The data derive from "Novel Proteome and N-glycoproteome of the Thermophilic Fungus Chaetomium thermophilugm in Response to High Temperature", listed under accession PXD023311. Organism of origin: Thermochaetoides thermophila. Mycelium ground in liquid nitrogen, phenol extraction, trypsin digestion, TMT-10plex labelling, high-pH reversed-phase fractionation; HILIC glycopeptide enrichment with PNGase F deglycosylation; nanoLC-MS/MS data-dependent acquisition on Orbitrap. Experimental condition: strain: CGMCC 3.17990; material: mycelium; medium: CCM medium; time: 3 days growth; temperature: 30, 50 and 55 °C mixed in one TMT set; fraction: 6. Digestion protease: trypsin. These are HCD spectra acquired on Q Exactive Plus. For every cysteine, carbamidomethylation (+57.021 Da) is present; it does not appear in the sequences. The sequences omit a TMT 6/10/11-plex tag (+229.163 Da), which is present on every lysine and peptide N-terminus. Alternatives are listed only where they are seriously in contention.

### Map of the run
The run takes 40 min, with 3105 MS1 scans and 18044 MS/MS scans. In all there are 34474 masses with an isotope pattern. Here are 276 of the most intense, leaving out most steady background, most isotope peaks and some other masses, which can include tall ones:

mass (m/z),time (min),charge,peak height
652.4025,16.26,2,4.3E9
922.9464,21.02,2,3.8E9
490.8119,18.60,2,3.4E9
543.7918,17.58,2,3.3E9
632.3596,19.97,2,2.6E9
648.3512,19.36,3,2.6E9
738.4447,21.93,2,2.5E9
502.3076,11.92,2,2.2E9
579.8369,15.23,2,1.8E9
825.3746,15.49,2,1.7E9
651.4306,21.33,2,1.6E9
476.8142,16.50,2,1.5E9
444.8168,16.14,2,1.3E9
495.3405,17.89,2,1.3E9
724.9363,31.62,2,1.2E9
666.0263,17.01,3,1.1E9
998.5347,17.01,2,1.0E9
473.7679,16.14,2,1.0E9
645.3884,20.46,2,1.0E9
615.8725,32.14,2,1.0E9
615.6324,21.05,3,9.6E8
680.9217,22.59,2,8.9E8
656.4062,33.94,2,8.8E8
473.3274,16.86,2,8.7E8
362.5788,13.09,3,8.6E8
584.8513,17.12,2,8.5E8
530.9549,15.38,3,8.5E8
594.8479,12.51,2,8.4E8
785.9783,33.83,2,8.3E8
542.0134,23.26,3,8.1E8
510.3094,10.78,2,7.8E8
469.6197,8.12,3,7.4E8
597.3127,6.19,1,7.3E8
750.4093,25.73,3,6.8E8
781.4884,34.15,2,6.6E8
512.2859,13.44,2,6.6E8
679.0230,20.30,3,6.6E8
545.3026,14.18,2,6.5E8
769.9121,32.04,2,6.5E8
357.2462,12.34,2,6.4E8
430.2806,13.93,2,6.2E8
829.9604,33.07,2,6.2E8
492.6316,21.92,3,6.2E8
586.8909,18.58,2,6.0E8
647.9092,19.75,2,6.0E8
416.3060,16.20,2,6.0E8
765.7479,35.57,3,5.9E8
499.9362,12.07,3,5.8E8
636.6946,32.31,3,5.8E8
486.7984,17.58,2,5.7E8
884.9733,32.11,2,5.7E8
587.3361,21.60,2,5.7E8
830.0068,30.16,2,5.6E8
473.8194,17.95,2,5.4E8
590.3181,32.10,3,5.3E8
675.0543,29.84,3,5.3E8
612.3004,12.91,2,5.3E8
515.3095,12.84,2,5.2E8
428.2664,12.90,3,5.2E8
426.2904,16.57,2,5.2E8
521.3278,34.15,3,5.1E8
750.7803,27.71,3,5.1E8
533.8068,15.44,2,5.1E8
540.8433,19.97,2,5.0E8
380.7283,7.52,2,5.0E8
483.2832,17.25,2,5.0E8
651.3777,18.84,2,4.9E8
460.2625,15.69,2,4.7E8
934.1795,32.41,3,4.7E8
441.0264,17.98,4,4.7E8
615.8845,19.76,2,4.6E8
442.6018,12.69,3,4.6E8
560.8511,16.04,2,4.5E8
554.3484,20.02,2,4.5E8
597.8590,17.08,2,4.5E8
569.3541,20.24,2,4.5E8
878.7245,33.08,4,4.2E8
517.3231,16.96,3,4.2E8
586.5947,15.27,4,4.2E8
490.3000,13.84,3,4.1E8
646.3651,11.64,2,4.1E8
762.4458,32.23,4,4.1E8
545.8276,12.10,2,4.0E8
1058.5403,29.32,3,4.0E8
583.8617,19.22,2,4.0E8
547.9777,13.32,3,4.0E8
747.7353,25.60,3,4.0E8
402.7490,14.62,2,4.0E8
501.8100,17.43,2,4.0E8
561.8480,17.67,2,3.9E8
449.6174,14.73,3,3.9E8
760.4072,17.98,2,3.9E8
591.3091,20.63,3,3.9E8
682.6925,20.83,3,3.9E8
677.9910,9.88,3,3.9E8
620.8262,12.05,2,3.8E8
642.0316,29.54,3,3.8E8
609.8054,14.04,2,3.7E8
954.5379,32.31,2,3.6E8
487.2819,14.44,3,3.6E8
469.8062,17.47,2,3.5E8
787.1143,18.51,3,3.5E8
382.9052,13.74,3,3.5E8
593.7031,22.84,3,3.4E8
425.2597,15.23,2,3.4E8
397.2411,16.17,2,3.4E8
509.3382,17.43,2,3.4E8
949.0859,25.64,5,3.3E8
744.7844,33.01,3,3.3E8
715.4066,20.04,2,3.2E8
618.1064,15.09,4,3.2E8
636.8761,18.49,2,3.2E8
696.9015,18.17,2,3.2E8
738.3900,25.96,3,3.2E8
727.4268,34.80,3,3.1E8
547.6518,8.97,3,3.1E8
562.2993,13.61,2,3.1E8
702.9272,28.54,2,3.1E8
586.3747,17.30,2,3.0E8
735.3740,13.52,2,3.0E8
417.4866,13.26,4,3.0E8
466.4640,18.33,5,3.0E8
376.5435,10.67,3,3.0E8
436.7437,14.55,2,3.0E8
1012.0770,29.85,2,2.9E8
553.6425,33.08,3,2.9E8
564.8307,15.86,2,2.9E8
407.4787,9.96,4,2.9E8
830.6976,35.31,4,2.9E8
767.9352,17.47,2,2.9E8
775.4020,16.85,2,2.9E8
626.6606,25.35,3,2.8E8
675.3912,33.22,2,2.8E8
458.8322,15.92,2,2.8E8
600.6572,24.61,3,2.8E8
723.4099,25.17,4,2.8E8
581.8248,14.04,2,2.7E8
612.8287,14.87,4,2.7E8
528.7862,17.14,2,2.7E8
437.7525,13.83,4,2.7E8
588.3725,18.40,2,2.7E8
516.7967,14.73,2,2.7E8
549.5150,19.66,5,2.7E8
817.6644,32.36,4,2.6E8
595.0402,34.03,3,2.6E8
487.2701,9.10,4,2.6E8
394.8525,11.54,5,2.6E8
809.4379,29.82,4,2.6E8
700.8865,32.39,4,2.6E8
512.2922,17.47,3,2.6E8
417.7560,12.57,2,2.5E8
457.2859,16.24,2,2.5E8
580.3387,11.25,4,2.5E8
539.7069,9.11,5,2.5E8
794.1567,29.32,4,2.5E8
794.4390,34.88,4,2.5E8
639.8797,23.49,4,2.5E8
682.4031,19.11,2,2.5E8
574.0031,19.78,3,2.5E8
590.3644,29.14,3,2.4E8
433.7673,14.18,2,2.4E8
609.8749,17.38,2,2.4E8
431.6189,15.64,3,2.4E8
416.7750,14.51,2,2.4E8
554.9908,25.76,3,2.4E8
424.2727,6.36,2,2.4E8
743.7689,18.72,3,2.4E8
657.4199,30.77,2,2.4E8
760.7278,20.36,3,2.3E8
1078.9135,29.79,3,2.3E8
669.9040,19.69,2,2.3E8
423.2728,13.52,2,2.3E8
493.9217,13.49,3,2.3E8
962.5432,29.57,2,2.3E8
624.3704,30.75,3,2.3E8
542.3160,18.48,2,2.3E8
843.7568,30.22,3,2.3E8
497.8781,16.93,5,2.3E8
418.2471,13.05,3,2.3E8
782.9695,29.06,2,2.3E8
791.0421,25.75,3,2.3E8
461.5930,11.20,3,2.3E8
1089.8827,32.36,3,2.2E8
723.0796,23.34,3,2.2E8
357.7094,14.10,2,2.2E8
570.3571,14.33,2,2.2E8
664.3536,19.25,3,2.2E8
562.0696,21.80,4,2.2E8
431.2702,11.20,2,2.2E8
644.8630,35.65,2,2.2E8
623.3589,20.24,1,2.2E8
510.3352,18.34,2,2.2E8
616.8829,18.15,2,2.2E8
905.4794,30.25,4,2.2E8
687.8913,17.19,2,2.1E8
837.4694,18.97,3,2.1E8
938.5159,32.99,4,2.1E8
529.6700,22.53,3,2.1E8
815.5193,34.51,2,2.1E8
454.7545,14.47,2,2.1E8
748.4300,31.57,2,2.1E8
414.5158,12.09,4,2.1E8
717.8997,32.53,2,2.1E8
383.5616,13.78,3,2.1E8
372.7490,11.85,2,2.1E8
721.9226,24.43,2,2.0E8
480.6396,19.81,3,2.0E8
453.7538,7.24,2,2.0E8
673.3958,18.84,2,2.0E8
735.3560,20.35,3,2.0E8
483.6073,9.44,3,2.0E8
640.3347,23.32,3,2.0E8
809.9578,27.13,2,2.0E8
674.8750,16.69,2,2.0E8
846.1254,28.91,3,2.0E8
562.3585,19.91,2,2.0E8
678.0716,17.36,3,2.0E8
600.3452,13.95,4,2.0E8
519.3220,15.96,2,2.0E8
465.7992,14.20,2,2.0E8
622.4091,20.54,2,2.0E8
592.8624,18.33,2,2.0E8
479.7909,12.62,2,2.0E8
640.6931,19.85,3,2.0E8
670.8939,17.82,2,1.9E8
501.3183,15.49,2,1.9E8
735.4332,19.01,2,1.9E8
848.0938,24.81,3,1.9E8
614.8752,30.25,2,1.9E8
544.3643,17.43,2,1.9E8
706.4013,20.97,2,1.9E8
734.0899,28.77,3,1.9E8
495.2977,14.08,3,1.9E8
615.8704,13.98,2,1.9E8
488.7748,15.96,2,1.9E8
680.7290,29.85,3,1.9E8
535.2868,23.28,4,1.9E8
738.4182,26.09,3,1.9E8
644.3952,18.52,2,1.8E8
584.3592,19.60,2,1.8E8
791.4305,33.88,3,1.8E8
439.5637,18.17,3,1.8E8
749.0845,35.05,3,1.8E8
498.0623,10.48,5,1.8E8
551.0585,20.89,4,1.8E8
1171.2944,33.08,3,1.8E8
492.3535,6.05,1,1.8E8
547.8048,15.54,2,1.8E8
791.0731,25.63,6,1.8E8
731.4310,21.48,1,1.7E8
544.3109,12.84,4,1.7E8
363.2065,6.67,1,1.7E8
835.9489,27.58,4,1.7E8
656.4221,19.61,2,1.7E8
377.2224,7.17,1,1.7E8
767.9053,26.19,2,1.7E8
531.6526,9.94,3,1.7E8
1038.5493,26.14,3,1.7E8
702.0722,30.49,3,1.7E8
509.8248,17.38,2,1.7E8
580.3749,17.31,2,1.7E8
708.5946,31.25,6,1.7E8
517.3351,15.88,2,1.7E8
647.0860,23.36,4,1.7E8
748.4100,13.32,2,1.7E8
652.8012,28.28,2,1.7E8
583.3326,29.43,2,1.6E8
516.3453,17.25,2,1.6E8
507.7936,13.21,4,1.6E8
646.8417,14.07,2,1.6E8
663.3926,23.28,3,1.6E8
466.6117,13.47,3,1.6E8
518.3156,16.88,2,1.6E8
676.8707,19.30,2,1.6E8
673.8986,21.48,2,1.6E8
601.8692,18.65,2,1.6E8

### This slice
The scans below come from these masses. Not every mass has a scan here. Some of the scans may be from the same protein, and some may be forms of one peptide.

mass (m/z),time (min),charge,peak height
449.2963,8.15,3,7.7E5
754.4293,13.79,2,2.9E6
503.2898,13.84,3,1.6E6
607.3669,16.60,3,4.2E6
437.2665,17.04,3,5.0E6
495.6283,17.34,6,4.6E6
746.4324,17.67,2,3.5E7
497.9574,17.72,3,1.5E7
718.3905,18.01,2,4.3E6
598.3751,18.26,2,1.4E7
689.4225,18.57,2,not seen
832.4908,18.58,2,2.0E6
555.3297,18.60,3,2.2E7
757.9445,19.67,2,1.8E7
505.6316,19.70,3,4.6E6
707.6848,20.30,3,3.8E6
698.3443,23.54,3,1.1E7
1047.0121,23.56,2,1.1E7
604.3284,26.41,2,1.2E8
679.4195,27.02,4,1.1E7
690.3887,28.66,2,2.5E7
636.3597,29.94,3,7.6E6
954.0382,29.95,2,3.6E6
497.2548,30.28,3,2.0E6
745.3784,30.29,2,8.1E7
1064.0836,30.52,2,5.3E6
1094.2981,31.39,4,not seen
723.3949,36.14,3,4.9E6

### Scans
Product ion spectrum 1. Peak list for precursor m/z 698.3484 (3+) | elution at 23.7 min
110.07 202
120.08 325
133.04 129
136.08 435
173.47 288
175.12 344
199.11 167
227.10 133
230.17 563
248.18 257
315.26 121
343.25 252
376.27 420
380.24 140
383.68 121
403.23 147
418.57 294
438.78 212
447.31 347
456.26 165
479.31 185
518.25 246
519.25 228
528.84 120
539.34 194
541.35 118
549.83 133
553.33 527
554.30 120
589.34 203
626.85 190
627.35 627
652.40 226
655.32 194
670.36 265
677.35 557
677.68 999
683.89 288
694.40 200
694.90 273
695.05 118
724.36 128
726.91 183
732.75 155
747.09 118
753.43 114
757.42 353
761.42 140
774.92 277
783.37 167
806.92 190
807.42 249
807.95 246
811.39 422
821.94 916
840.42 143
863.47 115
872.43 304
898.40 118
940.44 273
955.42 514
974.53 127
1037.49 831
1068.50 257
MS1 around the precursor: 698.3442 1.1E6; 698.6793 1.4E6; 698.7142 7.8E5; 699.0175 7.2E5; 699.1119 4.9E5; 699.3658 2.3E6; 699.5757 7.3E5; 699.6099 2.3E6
Call: LDGDNQYFAGDEYK
Assignment confidence: fairly confident, 90%
Protein: ubiquitinyl hydrolase 1 (CTHT_0061210, G0SF90, Chaetomium thermophilum)
Annotation: 230.17 [whole tag], 136.08 [immonium Y], 376.27 [y1], 120.08 [immonium F], 872.43 [b6], 343.25 [b1], 539.34 [y2], 840.42 [y5], 315.26 [a1]
Probable second peptide in the scan: EHGDKVEIFEIPESGEYTVR, 4+, precursor 698.87. Ions: 175.12 [y1], 724.36 [y6], 811.39 [y7], 940.44 [y8], 1037.49 [y9]

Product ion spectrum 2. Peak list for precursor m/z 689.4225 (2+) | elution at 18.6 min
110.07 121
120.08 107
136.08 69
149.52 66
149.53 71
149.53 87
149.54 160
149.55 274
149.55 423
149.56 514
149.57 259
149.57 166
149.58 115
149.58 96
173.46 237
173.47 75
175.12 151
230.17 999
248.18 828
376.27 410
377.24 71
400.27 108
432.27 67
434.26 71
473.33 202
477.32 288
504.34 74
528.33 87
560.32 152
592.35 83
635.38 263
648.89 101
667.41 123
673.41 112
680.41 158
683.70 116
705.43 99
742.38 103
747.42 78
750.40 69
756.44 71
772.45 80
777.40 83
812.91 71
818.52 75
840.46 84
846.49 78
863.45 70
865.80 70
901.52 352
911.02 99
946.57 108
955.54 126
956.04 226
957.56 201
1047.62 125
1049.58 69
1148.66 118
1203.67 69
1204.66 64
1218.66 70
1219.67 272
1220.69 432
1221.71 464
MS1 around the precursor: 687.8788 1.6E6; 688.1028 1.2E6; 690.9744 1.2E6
Call: TTGALLDTK
Assignment confidence: confident, 99%
Protein: Glycerol-3-phosphate O-acyltransferase-like protein (CTHT_0041240, G0SA73, Chaetomium thermophilum)
Annotation: 230.17 [whole tag], 376.27 [y1], 901.52 [b7], 477.32 [y2], 680.41 [parent-H2O²⁺], 560.32 [b4], 1047.62 [y8], 673.41 [b5], 946.57 [y7], 705.43 [y4], 592.35 [y3], 818.52 [y5], 432.27 [b2]

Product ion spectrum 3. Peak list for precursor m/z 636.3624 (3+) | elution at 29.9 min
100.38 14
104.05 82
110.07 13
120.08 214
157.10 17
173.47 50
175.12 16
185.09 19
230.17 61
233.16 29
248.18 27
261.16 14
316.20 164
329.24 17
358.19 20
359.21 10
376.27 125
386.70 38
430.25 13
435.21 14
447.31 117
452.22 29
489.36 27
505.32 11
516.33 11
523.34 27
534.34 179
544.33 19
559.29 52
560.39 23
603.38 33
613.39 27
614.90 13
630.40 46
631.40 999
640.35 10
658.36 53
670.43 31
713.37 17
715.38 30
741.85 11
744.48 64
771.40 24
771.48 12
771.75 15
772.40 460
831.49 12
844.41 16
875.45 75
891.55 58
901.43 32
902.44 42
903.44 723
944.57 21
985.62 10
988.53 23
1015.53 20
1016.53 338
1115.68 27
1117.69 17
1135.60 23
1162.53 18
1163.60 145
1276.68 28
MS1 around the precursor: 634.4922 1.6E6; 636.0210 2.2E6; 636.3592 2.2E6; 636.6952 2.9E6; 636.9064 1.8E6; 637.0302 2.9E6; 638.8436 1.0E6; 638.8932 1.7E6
Call: EAEVGGMIFLPSAK
Assignment confidence: confident, 99%
Protein: Glycerol-3-phosphate O-acyltransferase-like protein (CTHT_0041240, G0SA73, Chaetomium thermophilum)
Annotation: 631.40 [y4], 903.44 [b7], 772.40 [b6], 1016.53 [b8], 120.08 [immonium F], 534.34 [y3], 316.20 [y4²⁺], 1163.60 [b9], 376.27 [y1], 447.31 [y2], 104.05 [immonium M], 875.45 [a7], 744.48 [y5], 230.17 [whole tag], 891.55 [y6], 658.36 [b4], 559.29 [b3], 715.38 [b5], 233.16 [int. IF-CO], 1276.68 [b10], 613.39 [y4-H2O], 1135.60 [a9], 988.53 [a8], 185.09 [int. PS], 157.10 [int. VG], 261.16 [int. IF], 430.25 [b2], 516.33 [y3-H2O], 359.21 [b1], 640.35 [b4-H2O]

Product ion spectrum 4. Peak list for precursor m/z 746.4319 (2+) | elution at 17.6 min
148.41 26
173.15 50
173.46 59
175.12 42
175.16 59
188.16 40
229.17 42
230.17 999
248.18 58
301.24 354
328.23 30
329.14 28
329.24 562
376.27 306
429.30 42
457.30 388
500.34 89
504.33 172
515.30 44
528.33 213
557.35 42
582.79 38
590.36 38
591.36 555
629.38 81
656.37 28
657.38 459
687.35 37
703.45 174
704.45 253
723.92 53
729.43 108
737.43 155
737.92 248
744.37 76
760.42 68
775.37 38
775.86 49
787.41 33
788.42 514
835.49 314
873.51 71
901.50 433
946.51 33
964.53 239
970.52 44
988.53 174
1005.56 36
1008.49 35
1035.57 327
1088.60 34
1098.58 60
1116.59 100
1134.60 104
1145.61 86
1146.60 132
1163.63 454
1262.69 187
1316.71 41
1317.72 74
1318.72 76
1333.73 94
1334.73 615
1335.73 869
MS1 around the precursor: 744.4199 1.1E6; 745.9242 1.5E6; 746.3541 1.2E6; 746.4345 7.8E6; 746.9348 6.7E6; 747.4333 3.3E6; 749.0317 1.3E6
Call: VQAEMISQK
Assignment confidence: confident, 99%
Protein: Putative cytochrome c oxidase assembly protein (CTHT_0043040, G0SAP7, Chaetomium thermophilum)
Annotation: 230.17 [whole tag], 329.24 [b1], 591.36 [y3], 788.42 [b5], 657.38 [b4], 1163.63 [y8], 901.50 [b6], 457.30 [b2], 301.24 [a1], 1035.57 [y7], 835.49 [y5], 376.27 [y1], 704.45 [y4], 737.92 [parent-NH3²⁺], 964.53 [y6], 528.33 [b3], 988.53 [b7], 504.33 [y2], 737.43 [parent-H2O²⁺], 1146.60 [y8-NH3], 1116.59 [b8], 500.34 [a3], 1145.61 [y8-H2O], 629.38 [a4], 873.51 [a6], 760.42 [a5], 1098.58 [b8-H2O], 970.52 [b7-H2O], 429.30 [a2], 1088.60 [a8], 946.51 [y6-H2O], 329.14 [int. QAE]

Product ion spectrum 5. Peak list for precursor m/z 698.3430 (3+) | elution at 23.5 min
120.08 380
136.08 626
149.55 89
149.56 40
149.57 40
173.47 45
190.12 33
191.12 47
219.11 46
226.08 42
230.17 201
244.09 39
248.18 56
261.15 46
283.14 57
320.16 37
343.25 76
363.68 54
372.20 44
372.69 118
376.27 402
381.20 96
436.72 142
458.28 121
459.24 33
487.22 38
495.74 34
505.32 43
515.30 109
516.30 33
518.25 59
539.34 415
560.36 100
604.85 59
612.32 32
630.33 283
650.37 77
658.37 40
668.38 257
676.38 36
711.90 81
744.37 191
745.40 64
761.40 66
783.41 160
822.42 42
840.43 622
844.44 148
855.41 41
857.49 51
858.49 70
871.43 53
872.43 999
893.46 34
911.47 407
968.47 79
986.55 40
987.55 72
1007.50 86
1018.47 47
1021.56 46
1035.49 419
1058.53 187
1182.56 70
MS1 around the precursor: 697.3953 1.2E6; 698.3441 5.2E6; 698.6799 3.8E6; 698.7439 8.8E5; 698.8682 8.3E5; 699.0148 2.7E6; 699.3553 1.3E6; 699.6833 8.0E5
The same precursor as scan 1 and at about the same time. Recurring here: that scan's b1, b6, y1, y2 and y5.
Call: LDGDNQYFAGDEYK
Assignment confidence: confident, 99%
Protein: ubiquitinyl hydrolase 1 (CTHT_0061210, G0SF90, Chaetomium thermophilum)
Annotation: 872.43 [b6], 136.08 [immonium Y], 840.43 [y5], 1035.49 [b7], 539.34 [y2], 911.47 [y6], 376.27 [y1], 120.08 [immonium F], 630.33 [b4], 668.38 [y3], 230.17 [whole tag], 744.37 [b5], 1058.53 [y7], 783.41 [y4], 844.44 [a6], 458.28 [b2], 515.30 [b3], 1007.50 [a7], 650.37 [y3-H2O], 343.25 [b1], 1182.56 [b8], 1018.47 [b7-NH3], 191.12 [int. FA-CO], 219.11 [int. FA], 822.42 [y5-H2O], 855.41 [b6-NH3], 244.09 [int. AGD], 893.46 [y6-H2O], 612.32 [b4-H2O]

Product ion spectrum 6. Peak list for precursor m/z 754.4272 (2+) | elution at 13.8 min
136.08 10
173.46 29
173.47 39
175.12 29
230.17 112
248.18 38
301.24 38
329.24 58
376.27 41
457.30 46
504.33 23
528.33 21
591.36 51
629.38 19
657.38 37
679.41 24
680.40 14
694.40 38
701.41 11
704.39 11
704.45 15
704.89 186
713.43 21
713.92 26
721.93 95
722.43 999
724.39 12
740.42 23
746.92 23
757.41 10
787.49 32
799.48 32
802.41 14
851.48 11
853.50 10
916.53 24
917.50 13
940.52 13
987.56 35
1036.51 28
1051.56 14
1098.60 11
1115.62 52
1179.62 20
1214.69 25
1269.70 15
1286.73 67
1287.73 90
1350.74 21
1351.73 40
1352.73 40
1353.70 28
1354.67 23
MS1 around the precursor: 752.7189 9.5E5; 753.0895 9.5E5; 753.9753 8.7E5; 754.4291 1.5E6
Against scan 4, this peptide measures about 15.99 Da heavier. Shared peaks include that scan's b1, b2, b3, b4, y1, y2, y3 and y4. Shifted by that mass: that scan's b6 to 917.50, y5 to 851.48, y7 to 1051.56, y8 to 1179.62.
Call: VQAEM(+15.99)ISQK
Assignment confidence: fairly confident, 90%
Protein: Putative cytochrome c oxidase assembly protein (CTHT_0043040, G0SAP7, Chaetomium thermophilum)
Annotation: 722.43 [parent-CH4SO²⁺], 230.17 [whole tag], 329.24 [b1], 1115.62 [y8-CH4SO], 591.36 [y3], 457.30 [b2], 376.27 [y1], 301.24 [a1], 657.38 [b4], 987.56 [y7-CH4SO], 787.49 [y5-CH4SO], 916.53 [y6-CH4SO], 504.33 [y2], 740.42 [b5-CH4SO], 528.33 [b3], 1179.62 [y8], 629.38 [a4], 704.45 [y4], 1051.56 [y7], 917.50 [b6], 940.52 [b7-CH4SO], 851.48 [y5], 853.50 [b6-CH4SO]

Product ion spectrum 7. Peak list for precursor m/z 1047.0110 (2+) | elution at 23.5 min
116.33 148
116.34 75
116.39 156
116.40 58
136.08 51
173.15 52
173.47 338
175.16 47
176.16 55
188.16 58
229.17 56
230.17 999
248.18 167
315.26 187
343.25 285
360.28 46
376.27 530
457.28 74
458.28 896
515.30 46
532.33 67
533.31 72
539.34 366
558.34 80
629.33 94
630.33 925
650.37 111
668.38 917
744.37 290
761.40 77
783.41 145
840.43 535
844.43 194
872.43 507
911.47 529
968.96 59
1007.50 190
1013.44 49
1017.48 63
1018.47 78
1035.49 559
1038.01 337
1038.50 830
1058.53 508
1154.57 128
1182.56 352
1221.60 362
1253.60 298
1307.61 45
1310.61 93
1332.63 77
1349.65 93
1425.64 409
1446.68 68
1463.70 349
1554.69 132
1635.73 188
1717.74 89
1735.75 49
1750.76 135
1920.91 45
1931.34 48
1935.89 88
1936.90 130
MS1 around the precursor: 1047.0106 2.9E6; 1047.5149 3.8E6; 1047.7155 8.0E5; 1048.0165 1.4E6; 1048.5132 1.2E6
Same neutral mass as scan 5, at another charge and at about the same time. The peaks in common include scan 5's b8, y1, y2, y3, y4, y5, y6 and y7.
Call: LDGDNQYFAGDEYK
Assignment confidence: confident, 99%
Protein: ubiquitinyl hydrolase 1 (CTHT_0061210, G0SF90, Chaetomium thermophilum)
Annotation: 230.17 [whole tag], 630.33 [b4], 668.38 [y3], 458.28 [b2], 1038.50 [parent-NH3²⁺], 1035.49 [b7], 840.43 [y5], 376.27 [y1], 911.47 [y6], 1058.53 [y7], 872.43 [b6], 1425.64 [b11], 539.34 [y2], 1221.60 [y8], 1182.56 [b8], 1463.70 [y10], 1038.01 [parent-H2O²⁺], 1253.60 [b9], 744.37 [b5], 343.25 [b1], 844.43 [a6], 1007.50 [a7], 1635.73 [y12], 315.26 [a1], 783.41 [y4], 1750.76 [y13], 1554.69 [b12], 1154.57 [a8], 650.37 [y3-H2O], 1310.61 [b10], 1349.65 [y9], 1717.74 [b13], 1018.47 [b7-NH3], 1332.63 [y9-NH3], 1446.68 [y10-NH3], 1017.48 [b7-H2O], 136.08 [immonium Y], 515.30 [b3]

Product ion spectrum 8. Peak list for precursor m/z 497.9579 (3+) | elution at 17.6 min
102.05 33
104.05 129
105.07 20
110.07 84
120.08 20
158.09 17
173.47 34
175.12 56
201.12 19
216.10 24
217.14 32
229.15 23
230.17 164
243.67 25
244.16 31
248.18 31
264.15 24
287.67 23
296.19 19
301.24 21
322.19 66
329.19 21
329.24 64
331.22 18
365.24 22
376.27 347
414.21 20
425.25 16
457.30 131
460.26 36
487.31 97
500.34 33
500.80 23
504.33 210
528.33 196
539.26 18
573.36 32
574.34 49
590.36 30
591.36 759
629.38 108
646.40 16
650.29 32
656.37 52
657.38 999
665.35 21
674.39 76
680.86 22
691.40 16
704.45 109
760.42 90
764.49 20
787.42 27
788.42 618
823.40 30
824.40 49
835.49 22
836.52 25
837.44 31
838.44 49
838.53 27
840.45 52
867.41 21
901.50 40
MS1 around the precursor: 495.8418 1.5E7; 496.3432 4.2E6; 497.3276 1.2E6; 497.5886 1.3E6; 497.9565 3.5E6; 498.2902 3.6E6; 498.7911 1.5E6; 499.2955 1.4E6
Same neutral mass as scan 4, in a different charge state and at about the same time. Recurring here: that scan's b4, b5, b6, y1, y2, y3, y4 and y5.
Call: VQAEMISQK
Assignment confidence: confident, 99%
Protein: Putative cytochrome c oxidase assembly protein (CTHT_0043040, G0SAP7, Chaetomium thermophilum)
Annotation: 657.38 [b4], 591.36 [y3], 788.42 [b5], 376.27 [y1], 504.33 [y2], 528.33 [b3], 230.17 [whole tag], 457.30 [b2], 104.05 [immonium M], 704.45 [y4], 629.38 [a4], 487.31 [y2-NH3], 760.42 [a5], 329.24 [b1], 574.34 [y3-NH3], 901.50 [b6], 102.05 [immonium E], 500.34 [a3], 573.36 [y3-H2O], 244.16 [y2-NH3²⁺], 216.10 [int. SQ], 287.67 [y3-NH3²⁺], 835.49 [y5], 301.24 [a1], 296.19 [y3²⁺], 201.12 [int. IS]

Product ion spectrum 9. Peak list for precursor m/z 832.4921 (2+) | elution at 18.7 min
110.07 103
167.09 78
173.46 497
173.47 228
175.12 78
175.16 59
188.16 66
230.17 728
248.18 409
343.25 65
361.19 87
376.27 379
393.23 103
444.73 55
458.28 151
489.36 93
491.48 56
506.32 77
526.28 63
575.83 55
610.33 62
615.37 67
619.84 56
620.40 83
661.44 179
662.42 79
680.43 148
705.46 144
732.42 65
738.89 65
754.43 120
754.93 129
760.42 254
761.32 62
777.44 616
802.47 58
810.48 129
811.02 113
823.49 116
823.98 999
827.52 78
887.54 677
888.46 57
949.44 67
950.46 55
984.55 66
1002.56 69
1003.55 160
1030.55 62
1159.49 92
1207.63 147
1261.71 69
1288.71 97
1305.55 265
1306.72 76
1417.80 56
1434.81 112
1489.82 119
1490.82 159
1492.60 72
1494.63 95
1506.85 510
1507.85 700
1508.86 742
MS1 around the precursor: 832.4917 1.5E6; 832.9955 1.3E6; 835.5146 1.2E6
Call: YLRDPETALK
Assignment confidence: confident, 99%
Protein: Putative cytochrome c oxidase assembly protein (CTHT_0043040, G0SAP7, Chaetomium thermophilum)
Annotation: 823.98 [parent-NH3²⁺], 230.17 [whole tag], 887.54 [y6], 777.44 [b4], 376.27 [y1], 760.42 [b4-NH3], 661.44 [y4], 823.49 [parent-H2O²⁺], 393.23 [b1], 1288.71 [b9], 489.36 [y2], 662.42 [b3], 506.32 [b2], 1002.56 [y7], 984.55 [y7-H2O]

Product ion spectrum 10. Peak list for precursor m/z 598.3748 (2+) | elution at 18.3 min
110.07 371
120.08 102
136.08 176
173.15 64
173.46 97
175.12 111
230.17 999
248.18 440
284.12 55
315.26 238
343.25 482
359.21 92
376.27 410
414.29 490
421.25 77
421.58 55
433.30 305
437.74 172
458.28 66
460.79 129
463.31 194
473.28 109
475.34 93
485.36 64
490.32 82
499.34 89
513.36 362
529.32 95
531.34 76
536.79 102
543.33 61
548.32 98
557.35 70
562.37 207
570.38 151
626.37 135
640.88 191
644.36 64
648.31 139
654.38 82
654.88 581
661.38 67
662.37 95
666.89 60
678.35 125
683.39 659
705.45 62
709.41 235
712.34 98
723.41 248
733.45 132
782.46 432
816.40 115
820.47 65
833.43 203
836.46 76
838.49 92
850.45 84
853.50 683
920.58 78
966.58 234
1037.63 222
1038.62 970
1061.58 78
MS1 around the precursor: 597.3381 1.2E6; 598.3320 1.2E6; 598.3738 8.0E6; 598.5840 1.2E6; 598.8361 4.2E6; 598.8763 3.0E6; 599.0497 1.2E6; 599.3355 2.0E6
Call: LAVGYSK
Assignment confidence: confident, 99%
Protein: Glycerol-3-phosphate O-acyltransferase-like protein (CTHT_0041240, G0SA73, Chaetomium thermophilum)
Annotation: 230.17 [whole tag], 853.50 [y6], 683.39 [y4], 414.29 [b2], 343.25 [b1], 782.46 [y5], 376.27 [y1], 513.36 [b3], 315.26 [a1], 463.31 [y2], 136.08 [immonium Y], 570.38 [b4], 626.37 [y3], 733.45 [b5], 836.46 [y6-NH3], 820.47 [b6], 485.36 [a3], 705.45 [a5]

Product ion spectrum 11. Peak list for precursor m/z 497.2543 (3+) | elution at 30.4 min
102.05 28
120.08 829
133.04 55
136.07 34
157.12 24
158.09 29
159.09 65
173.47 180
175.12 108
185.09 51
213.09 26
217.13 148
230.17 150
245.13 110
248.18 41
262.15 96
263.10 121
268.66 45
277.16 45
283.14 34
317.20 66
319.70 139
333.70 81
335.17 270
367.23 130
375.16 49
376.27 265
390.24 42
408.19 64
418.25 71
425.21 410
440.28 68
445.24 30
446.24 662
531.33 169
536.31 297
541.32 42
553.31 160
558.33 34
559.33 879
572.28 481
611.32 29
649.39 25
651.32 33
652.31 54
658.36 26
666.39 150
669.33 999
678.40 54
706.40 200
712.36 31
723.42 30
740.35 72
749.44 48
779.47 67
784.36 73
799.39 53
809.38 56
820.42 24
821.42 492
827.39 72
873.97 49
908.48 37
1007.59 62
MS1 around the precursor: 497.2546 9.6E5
Call: SELFDPFYSR
Assignment confidence: confident, 99%
Protein: Putative cytochrome c oxidase assembly protein (CTHT_0043040, G0SAP7, Chaetomium thermophilum)
Annotation: 669.33 [y5], 559.33 [b3], 120.08 [immonium F], 446.24 [b2], 821.42 [b5], 572.28 [y4], 425.21 [y3], 335.17 [y5²⁺], 706.40 [b4], 531.33 [a3], 230.17 [whole tag], 263.10 [int. FD], 245.13 [y2-NH3], 175.12 [y1], 262.15 [y2], 784.36 [y6], 418.25 [a2], 317.20 [b1], 408.19 [y3-NH3], 652.31 [y5-NH3], 678.40 [a4], 185.09 [int. DP-CO], 541.32 [b3-H2O], 136.07 [immonium Y], 651.32 [y5-H2O], 158.09 [y1-NH3], 102.05 [immonium E], 213.09 [int. DP]

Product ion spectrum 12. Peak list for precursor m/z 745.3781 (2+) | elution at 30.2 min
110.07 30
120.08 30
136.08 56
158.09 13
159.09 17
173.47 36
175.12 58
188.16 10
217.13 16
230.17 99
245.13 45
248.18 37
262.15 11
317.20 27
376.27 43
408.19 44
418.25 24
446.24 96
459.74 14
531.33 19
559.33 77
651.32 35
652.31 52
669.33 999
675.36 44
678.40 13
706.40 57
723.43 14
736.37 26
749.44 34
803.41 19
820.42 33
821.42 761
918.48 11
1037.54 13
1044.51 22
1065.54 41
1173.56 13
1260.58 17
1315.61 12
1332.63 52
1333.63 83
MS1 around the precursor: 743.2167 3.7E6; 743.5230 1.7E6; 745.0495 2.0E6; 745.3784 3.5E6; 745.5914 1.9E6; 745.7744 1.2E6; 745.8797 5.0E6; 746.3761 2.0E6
The same neutral mass as scan 11, in a different charge state and at about the same time. Shared peaks include that scan's b1, b2, b3, b4, b5, y1, y2 and y5.
Call: SELFDPFYSR
Assignment confidence: confident, 99%
Protein: Putative cytochrome c oxidase assembly protein (CTHT_0043040, G0SAP7, Chaetomium thermophilum)
Annotation: 669.33 [y5], 821.42 [b5], 230.17 [whole tag], 446.24 [b2], 559.33 [b3], 175.12 [y1], 706.40 [b4], 136.08 [immonium Y], 652.31 [y5-NH3], 245.13 [y2-NH3], 408.19 [y3-NH3], 1065.54 [b7], 651.32 [y5-H2O], 120.08 [immonium F], 317.20 [b1], 736.37 [parent-H2O²⁺], 418.25 [a2], 1044.51 [y8], 531.33 [a3], 803.41 [b5-H2O], 1173.56 [y9], 678.40 [a4], 158.09 [y1-NH3], 1037.54 [a7], 918.48 [b6], 262.15 [y2]

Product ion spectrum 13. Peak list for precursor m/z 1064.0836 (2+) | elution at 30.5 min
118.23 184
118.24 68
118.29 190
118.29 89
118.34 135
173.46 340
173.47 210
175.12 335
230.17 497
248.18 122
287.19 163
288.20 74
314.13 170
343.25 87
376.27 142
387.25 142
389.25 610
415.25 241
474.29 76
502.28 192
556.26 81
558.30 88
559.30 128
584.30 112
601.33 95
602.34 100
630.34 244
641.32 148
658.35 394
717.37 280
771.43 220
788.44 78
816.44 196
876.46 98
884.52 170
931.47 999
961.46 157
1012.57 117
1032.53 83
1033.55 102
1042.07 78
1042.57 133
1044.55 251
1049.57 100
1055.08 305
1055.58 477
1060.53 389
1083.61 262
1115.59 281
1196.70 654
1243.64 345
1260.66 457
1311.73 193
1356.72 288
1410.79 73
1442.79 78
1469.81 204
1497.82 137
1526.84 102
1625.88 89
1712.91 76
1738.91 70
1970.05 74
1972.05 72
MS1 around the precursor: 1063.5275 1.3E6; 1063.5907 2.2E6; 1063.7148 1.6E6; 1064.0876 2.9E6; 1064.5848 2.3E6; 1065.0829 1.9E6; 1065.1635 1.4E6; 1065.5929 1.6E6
Call: GQSGASVDIAQILGPDTLR
Assignment confidence: confident, 99%
Protein: Glycerol-3-phosphate O-acyltransferase-like protein (CTHT_0041240, G0SA73, Chaetomium thermophilum)
Annotation: 931.47 [b8], 1196.70 [y11], 389.25 [y3], 230.17 [whole tag], 1055.58 [parent-NH3²⁺], 658.35 [y6], 1243.64 [b11], 175.12 [y1], 1055.08 [parent-H2O²⁺], 1356.72 [b12], 1115.59 [b10], 717.37 [b6], 1083.61 [y10], 1044.55 [b9], 630.34 [b5], 415.25 [b2], 771.43 [y7], 1469.81 [b13], 816.44 [b7], 1311.73 [y12], 502.28 [b3], 314.13 [int. PDT], 884.52 [y8], 287.19 [b1], 641.32 [y6-NH3], 387.25 [a2], 1497.82 [y14], 559.30 [b4], 1012.57 [y9], 584.30 [y5-NH3], 1526.84 [b14], 602.34 [a5], 601.33 [y5], 1625.88 [y16], 788.44 [a7], 474.29 [a3], 1712.91 [y17], 288.20 [y2], 1410.79 [y13], 1738.91 [b16]

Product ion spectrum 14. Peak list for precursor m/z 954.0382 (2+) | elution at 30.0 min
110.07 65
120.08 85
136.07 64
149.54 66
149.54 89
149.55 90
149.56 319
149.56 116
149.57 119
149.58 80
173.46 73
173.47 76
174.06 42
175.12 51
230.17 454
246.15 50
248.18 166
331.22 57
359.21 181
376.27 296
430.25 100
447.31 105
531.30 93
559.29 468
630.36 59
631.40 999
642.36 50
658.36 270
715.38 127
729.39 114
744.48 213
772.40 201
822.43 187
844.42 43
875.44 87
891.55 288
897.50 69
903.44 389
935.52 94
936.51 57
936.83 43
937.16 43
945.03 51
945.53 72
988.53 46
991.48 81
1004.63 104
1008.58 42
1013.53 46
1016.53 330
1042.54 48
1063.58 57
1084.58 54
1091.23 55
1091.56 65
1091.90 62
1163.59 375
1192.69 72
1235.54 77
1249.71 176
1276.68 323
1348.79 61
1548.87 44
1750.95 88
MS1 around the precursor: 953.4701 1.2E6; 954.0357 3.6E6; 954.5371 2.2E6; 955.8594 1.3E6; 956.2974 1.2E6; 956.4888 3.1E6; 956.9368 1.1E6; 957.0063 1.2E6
Same neutral mass as scan 3, at another charge and at about the same time. Recurring here: that scan's b8, b9, b10, y1, y2, y4, y5 and y6.
Call: EAEVGGMIFLPSAK
Assignment confidence: confident, 99%
Protein: Glycerol-3-phosphate O-acyltransferase-like protein (CTHT_0041240, G0SA73, Chaetomium thermophilum)
Annotation: 631.40 [y4], 559.29 [b3], 230.17 [whole tag], 903.44 [b7], 1163.59 [b9], 1016.53 [b8], 1276.68 [b10], 376.27 [y1], 891.55 [y6], 658.36 [b4], 744.48 [y5], 772.40 [b6], 359.21 [b1], 1249.71 [y10], 715.38 [b5], 447.31 [y2], 1004.63 [y7], 430.25 [b2], 531.30 [a3], 875.44 [a7], 120.08 [immonium F], 945.53 [parent-NH3²⁺], 1192.69 [y9], 1348.79 [y11], 630.36 [a4], 331.22 [a1], 945.03 [parent-H2O²⁺], 988.53 [a8], 1548.87 [y13]

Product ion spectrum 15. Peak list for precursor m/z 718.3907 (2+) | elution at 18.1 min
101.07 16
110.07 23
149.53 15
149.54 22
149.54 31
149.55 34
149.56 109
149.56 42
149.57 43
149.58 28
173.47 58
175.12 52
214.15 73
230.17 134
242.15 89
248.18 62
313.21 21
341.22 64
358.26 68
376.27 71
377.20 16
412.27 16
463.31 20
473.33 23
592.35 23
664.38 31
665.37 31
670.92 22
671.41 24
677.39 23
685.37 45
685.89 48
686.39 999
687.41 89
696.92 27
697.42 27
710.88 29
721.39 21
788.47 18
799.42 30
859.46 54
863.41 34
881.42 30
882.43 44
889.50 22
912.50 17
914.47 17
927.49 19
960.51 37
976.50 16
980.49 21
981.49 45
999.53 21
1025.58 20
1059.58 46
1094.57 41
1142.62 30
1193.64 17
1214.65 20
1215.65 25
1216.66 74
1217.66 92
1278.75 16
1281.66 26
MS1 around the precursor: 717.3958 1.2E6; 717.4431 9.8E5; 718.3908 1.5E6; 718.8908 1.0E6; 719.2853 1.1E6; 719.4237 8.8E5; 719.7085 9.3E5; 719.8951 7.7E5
Call: M(+15.99)VTGDNILTAR
Assignment confidence: fairly confident, 90%
Protein: Calcium-transporting ATPase (CTHT_0049840, G0SBD2, Chaetomium thermophilum)
Annotation: 686.39 [parent-CH4SO²⁺], 230.17 [whole tag], 687.41 [y6], 859.46 [y8], 175.12 [y1], 1059.58 [y10], 685.37 [b5-CH4SO], 960.51 [y9], 863.41 [b6], 799.42 [b6-CH4SO], 1025.58 [b8-CH4SO], 912.50 [b7-CH4SO], 377.20 [b1], 976.50 [b7], 412.27 [b2-CH4SO]

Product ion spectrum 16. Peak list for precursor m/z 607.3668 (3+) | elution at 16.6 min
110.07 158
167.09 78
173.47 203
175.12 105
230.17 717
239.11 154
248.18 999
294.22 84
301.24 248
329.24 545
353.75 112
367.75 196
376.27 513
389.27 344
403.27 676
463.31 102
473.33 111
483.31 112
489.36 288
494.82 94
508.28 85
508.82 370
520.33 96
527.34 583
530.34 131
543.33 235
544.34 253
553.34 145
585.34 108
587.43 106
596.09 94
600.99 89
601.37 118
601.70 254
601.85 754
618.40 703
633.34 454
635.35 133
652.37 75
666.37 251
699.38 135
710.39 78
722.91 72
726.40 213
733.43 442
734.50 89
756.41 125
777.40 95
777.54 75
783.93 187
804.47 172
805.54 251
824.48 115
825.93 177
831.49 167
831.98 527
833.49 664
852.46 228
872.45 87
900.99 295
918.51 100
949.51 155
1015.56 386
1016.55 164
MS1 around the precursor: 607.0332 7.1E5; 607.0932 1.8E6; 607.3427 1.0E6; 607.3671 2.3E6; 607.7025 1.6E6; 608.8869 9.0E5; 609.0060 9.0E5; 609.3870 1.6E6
Call: KFAPNAN(+0.98)EIK
Assignment confidence: confident, 99%
Protein: RNA helicase (CTHT_0052410, G0SDN5, Chaetomium thermophilum)
Annotation: 601.85 [b7²⁺], 230.17 [whole tag], 618.40 [y3], 403.27 [b3²⁺], 376.27 [y1], 733.43 [y4], 1015.56 [y7], 508.82 [b5²⁺], 489.36 [y2], 601.70 [parent-NH3³⁺], 544.34 [b6²⁺], 666.37 [b8²⁺], 805.54 [b3], 367.75 [b2²⁺], 804.47 [y5], 587.43 [b1], 918.51 [y6], 734.50 [b2], 508.28 [y7²⁺], 294.22 [b1²⁺], 777.54 [a3], 722.91 [b9²⁺]

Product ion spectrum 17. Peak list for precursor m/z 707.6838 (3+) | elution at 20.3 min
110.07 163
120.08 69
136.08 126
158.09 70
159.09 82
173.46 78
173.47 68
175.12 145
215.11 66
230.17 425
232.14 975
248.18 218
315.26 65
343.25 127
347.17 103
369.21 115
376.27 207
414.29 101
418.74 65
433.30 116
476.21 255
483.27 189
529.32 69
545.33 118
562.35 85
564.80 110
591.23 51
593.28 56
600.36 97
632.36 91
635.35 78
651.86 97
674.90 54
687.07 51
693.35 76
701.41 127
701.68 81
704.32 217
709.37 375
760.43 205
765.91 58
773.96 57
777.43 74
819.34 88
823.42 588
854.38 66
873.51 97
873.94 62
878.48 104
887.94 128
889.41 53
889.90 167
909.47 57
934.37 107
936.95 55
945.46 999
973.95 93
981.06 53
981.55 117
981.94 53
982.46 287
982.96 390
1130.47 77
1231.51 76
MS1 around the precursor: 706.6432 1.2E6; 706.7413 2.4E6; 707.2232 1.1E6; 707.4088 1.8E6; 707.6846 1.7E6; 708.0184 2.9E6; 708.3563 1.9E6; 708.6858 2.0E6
Call: LAMSQLTGRDDIDEDGR
Assignment confidence: confident, 99%
Protein: Glycerol-3-phosphate O-acyltransferase-like protein (CTHT_0041240, G0SA73, Chaetomium thermophilum)
Annotation: 945.46 [b15²⁺], 232.14 [y2], 823.42 [b13²⁺], 230.17 [whole tag], 709.37 [b11²⁺], 476.21 [y4], 704.32 [y6], 760.43 [b5], 889.90 [y16²⁺], 175.12 [y1], 887.94 [b14²⁺], 343.25 [b1], 545.33 [b3], 934.37 [y8], 347.17 [y3], 414.29 [b2], 651.86 [b10²⁺], 873.51 [b6], 632.36 [b4], 819.34 [y7], 701.68 [parent-H2O³⁺], 1130.47 [y10-NH3], 1231.51 [y11-NH3], 158.09 [y1-NH3], 215.11 [y2-NH3], 854.38 [y15²⁺], 315.26 [a1], 765.91 [b12²⁺], 936.95 [b15-NH3²⁺], 591.23 [y5]

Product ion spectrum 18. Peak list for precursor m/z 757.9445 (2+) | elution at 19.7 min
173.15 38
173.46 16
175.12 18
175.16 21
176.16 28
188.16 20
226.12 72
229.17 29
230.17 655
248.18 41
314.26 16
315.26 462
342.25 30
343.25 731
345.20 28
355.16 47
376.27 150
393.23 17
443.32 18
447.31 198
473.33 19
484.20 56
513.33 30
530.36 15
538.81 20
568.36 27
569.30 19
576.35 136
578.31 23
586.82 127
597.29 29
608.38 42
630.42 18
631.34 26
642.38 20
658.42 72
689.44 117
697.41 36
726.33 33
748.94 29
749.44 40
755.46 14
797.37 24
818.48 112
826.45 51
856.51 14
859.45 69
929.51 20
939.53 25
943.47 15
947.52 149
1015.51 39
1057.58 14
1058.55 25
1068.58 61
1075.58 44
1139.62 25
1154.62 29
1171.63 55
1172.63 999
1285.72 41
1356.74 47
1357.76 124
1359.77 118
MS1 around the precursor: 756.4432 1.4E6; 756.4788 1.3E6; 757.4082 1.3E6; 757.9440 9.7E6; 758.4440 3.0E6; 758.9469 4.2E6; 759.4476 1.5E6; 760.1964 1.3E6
Call: IPQEELEAK
Assignment confidence: confident, 99%
Protein: ubiquitinyl hydrolase 1 (CTHT_0061210, G0SF90, Chaetomium thermophilum)
Annotation: 1172.63 [y8], 343.25 [b1], 230.17 [whole tag], 315.26 [a1], 447.31 [y2], 376.27 [y1], 947.52 [y6], 576.35 [y3], 586.82 [y8²⁺], 689.44 [y4], 818.48 [y5], 226.12 [int. PQ], 1068.58 [b7], 484.20 [int. PQEE], 826.45 [b5], 355.16 [int. PQE], 1075.58 [y7], 749.44 [parent-H2O²⁺ M+1], 697.41 [b4], 726.33 [int. PQEELE], 748.94 [parent-H2O²⁺], 1154.62 [y8-H2O], 597.29 [int. PQEEL], 568.36 [b3], 1058.55 [y7-NH3], 939.53 [b6], 1139.62 [b8], 578.31 [y8-NH3²⁺], 929.51 [y6-H2O]

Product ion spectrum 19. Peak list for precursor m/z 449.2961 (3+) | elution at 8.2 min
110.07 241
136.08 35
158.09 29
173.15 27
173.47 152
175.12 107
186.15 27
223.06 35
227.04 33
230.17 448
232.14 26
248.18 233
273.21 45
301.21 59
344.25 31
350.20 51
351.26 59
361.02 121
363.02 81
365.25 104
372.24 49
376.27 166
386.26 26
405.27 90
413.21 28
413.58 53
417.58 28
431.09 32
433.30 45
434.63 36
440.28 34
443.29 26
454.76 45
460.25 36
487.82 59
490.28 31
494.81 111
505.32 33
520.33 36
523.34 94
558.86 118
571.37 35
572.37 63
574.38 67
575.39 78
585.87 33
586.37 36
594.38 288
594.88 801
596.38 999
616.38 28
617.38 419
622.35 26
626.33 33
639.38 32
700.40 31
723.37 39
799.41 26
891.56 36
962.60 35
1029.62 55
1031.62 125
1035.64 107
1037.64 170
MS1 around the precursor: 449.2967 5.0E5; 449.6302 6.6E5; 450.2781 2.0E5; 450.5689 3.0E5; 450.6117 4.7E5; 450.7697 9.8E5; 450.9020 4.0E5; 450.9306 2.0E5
Call: AAKPGSK
Assignment confidence: confident, 98%
Protein: Brix domain-containing protein (CTHT_0004820, G0RXZ3, Chaetomium thermophilum)
Annotation: 230.17 [whole tag], 617.38 [y4], 376.27 [y1], 365.25 [b3²⁺], 523.34 [y6²⁺], 301.21 [b1], 487.82 [y5²⁺], 372.24 [b2], 273.21 [a1], 520.33 [y3], 344.25 [a2], 443.29 [parent-H2O³⁺]

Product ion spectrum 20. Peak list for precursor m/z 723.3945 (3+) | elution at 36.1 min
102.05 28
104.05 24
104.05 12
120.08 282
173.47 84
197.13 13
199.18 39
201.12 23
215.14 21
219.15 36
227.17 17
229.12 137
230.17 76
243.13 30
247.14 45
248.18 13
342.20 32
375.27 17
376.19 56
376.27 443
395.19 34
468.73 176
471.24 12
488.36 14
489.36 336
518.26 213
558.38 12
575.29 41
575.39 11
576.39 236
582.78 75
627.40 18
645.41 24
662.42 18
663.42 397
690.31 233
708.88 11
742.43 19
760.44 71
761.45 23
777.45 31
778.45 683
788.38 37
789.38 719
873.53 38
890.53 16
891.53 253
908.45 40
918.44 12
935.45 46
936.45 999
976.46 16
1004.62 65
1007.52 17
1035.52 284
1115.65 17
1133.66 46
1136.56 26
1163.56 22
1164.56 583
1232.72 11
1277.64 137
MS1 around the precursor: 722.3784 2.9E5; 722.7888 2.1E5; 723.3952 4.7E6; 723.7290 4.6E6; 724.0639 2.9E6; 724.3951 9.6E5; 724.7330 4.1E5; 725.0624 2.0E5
Call: TEDDVFVELIDSSLK
Assignment confidence: confident, 99%
Protein: rRNA biogenesis protein RRP5 (CTHT_0026810, G0S6T5, Chaetomium thermophilum)
Annotation: 936.45 [b6], 789.38 [b5], 778.45 [y5], 1164.56 [b8], 376.27 [y1], 663.42 [y4], 489.36 [y2], 1035.52 [b7], 120.08 [immonium F], 891.53 [y6], 576.39 [y3], 690.31 [b4], 1277.64 [b9], 229.12 [int. VE], 230.17 [whole tag], 760.44 [y5-H2O], 1004.62 [y7], 376.19 [int. FVE], 1133.66 [y8], 247.14 [int. VF], 575.29 [b3], 908.45 [a6], 199.18 [int. LI-CO], 873.53 [y6-H2O], 219.15 [int. VF-CO], 342.20 [int. VEL], 243.13 [int. EL], 102.05 [immonium E], 1136.56 [a8], 645.41 [y4-H2O], 201.12 [int. SL], 215.14 [int. EL-CO], 1007.52 [a7], 1115.65 [y8-H2O], 227.17 [int. LI], 918.44 [b6-H2O], 558.38 [y3-H2O], 471.24 [int. ELID], 1232.72 [y9]

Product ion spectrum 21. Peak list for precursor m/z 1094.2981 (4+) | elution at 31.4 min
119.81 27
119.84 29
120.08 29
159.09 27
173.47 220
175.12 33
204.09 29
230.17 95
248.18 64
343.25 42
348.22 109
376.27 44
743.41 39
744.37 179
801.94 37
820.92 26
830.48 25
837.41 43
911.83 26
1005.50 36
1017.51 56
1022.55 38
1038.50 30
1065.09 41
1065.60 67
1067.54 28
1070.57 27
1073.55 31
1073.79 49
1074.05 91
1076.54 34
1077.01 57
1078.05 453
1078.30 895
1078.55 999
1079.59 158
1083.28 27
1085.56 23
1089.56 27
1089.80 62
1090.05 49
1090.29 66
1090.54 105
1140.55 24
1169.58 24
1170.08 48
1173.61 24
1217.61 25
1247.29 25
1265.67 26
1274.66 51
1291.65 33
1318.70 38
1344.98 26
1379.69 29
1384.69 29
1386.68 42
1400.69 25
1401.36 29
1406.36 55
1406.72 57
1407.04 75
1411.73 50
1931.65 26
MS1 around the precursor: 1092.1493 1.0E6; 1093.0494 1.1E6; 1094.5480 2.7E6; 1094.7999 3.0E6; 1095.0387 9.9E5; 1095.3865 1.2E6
Call: LTESGLSITEWRPVTGSLPPM(+15.99)SDADWQSEFDKYR at M+1
Assignment confidence: fairly confident, 90%
Protein: Putative cytochrome c oxidase assembly protein (CTHT_0043040, G0SAP7, Chaetomium thermophilum)
Annotation: 1078.55 [parent-CH4SO⁴⁺ M+2], 1078.30 [parent-CH4SO⁴⁺ M+1], 1078.05 [parent-CH4SO⁴⁺], 744.37 [y9²⁺], 348.22 [y3²⁺], 230.17 [whole tag], 837.41 [y11²⁺], 343.25 [b1], 1022.55 [b17²⁺], 801.94 [b12²⁺], 175.12 [y1], 1038.50 [y24³⁺], 120.08 [immonium F], 1070.57 [b18-NH3²⁺], 159.09 [immonium W], 830.48 [b6], 1173.61 [y7]

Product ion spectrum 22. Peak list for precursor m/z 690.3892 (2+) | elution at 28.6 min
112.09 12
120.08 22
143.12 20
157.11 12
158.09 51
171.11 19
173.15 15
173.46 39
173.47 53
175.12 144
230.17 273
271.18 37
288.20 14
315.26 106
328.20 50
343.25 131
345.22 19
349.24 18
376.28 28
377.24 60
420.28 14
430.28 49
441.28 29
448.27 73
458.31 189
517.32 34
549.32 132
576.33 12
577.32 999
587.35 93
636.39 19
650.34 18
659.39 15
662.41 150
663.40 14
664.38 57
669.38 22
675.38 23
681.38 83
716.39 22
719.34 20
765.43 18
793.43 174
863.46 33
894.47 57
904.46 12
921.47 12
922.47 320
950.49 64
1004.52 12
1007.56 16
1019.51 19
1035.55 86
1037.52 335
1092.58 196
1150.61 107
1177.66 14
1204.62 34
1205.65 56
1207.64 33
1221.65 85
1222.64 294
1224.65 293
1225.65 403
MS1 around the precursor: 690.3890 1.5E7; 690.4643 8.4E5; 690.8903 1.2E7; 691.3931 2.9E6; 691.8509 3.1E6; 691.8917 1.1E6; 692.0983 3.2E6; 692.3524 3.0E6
Call: ISSFEELGLR
Assignment confidence: confident, 99%
Protein: RNA helicase (CTHT_0052410, G0SDN5, Chaetomium thermophilum)
Annotation: 1037.52 [y9], 922.47 [b6], 230.17 [whole tag], 1092.58 [b8], 458.31 [y4], 793.43 [b5], 175.12 [y1], 343.25 [b1], 315.26 [a1], 587.35 [y5], 1035.55 [b7], 681.38 [parent-H2O²⁺], 950.49 [y8], 894.47 [a6], 664.38 [b4], 158.09 [y1-NH3], 328.20 [y3-NH3], 430.28 [b2], 271.18 [y2-NH3], 517.32 [b3], 863.46 [y7], 441.28 [y4-NH3], 120.08 [immonium F], 716.39 [y6], 143.12 [int. LG-CO], 171.11 [int. LG], 345.22 [y3], 636.39 [a4], 1019.51 [y9-H2O], 765.43 [a5], 1007.56 [a7], 288.20 [y2], 112.09 [immonium R-NH3], 157.11 [y1-H2O], 904.46 [b6-H2O]

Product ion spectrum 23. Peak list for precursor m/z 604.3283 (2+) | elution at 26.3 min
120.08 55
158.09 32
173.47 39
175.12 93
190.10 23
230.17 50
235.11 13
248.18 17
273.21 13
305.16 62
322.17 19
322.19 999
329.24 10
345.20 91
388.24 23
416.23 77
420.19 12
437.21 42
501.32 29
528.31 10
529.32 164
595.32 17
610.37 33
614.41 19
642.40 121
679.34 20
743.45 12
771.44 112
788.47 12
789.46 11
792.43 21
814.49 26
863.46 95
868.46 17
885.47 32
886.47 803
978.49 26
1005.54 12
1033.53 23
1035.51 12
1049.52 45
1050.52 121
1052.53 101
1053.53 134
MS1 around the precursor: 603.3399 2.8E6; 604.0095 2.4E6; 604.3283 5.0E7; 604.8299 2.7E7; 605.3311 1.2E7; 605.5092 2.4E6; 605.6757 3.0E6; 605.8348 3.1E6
Call: DALLEDFR
Assignment confidence: confident, 99%
Protein: RNA helicase (CTHT_0052410, G0SDN5, Chaetomium thermophilum)
Annotation: 322.19 [y2], 886.47 [b6], 529.32 [b3], 642.40 [b4], 771.44 [b5], 863.46 [y7], 175.12 [y1], 345.20 [b1], 416.23 [b2], 305.16 [y2-NH3], 120.08 [immonium F], 230.17 [whole tag], 437.21 [y3], 158.09 [y1-NH3], 501.32 [a3], 1033.53 [b7], 388.24 [a2], 792.43 [y6], 679.34 [y5], 614.41 [a4], 595.32 [parent-H2O²⁺], 868.46 [b6-H2O], 743.45 [a5], 420.19 [y3-NH3], 1005.54 [a7]

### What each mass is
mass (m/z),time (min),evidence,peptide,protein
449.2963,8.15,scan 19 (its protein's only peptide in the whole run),AAKPGSK,Brix domain-containing protein (G0RXZ3) (rests on one peptide)
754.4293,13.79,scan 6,VQAEM(+15.99)ISQK,Putative cytochrome c oxidase assembly protein (G0SAP7)
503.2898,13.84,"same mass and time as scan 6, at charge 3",VQAEM(+15.99)ISQK,Putative cytochrome c oxidase assembly protein (G0SAP7)
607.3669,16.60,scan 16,KFAPNAN(+0.98)EIK,RNA helicase (G0SDN5)
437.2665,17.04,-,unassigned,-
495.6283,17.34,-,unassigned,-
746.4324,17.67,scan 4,VQAEMISQK,Putative cytochrome c oxidase assembly protein (G0SAP7)
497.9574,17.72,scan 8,VQAEMISQK,Putative cytochrome c oxidase assembly protein (G0SAP7)
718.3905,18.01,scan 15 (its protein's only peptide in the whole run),M(+15.99)VTGDNILTAR,Calcium-transporting ATPase (G0SBD2) (rests on one peptide)
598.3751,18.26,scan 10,LAVGYSK,Glycerol-3-phosphate O-acyltransferase-like protein (G0SA73)
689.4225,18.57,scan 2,TTGALLDTK,Glycerol-3-phosphate O-acyltransferase-like protein (G0SA73)
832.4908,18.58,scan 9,YLRDPETALK,Putative cytochrome c oxidase assembly protein (G0SAP7)
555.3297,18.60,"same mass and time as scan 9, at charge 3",YLRDPETALK,Putative cytochrome c oxidase assembly protein (G0SAP7)
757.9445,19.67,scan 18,IPQEELEAK,ubiquitinyl hydrolase 1 (G0SF90)
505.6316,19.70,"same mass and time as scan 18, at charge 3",IPQEELEAK,ubiquitinyl hydrolase 1 (G0SF90)
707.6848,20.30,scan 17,LAMSQLTGRDDIDEDGR,Glycerol-3-phosphate O-acyltransferase-like protein (G0SA73)
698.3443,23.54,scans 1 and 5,LDGDNQYFAGDEYK,ubiquitinyl hydrolase 1 (G0SF90)
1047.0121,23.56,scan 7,LDGDNQYFAGDEYK,ubiquitinyl hydrolase 1 (G0SF90)
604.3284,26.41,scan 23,DALLEDFR,RNA helicase (G0SDN5)
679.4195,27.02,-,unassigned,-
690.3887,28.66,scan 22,ISSFEELGLR,RNA helicase (G0SDN5)
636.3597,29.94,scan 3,EAEVGGMIFLPSAK,Glycerol-3-phosphate O-acyltransferase-like protein (G0SA73)
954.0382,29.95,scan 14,EAEVGGMIFLPSAK,Glycerol-3-phosphate O-acyltransferase-like protein (G0SA73)
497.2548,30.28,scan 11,SELFDPFYSR,Putative cytochrome c oxidase assembly protein (G0SAP7)
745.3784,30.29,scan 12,SELFDPFYSR,Putative cytochrome c oxidase assembly protein (G0SAP7)
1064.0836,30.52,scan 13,GQSGASVDIAQILGPDTLR,Glycerol-3-phosphate O-acyltransferase-like protein (G0SA73)
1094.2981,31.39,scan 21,LTESGLSITEWRPVTGSLPPM(+15.99)SDADWQSEFDKYR at M+1,Putative cytochrome c oxidase assembly protein (G0SAP7)
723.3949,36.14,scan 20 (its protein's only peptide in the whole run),TEDDVFVELIDSSLK,rRNA biogenesis protein RRP5 (G0S6T5) (rests on one peptide)

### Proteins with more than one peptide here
- Scans 1, 5, 7 and 18: 2 peptides of ubiquitinyl hydrolase 1 (CTHT_0061210, G0SF90, Chaetomium thermophilum). These scans cover residues 413-426 and 1078-1086 of its 1195 residues.
- Scans 2, 3, 10, 13, 14 and 17: 5 peptides of Glycerol-3-phosphate O-acyltransferase-like protein (CTHT_0041240, G0SA73, Chaetomium thermophilum). These scans cover residues 127-159, 168-184, 363-369 and 678-686 of its 759 residues.
- Scans 4, 6, 8, 9, 11, 12 and 21: 4 peptides of Putative cytochrome c oxidase assembly protein (CTHT_0043040, G0SAP7, Chaetomium thermophilum). These scans cover residues 121-154, 280-289, 347-356 and 482-490 of its 499 residues.
- Scans 16, 22 and 23: 3 peptides of RNA helicase (CTHT_0052410, G0SDN5, Chaetomium thermophilum). These scans cover residues 171-180, 366-375 and 452-459 of its 580 residues.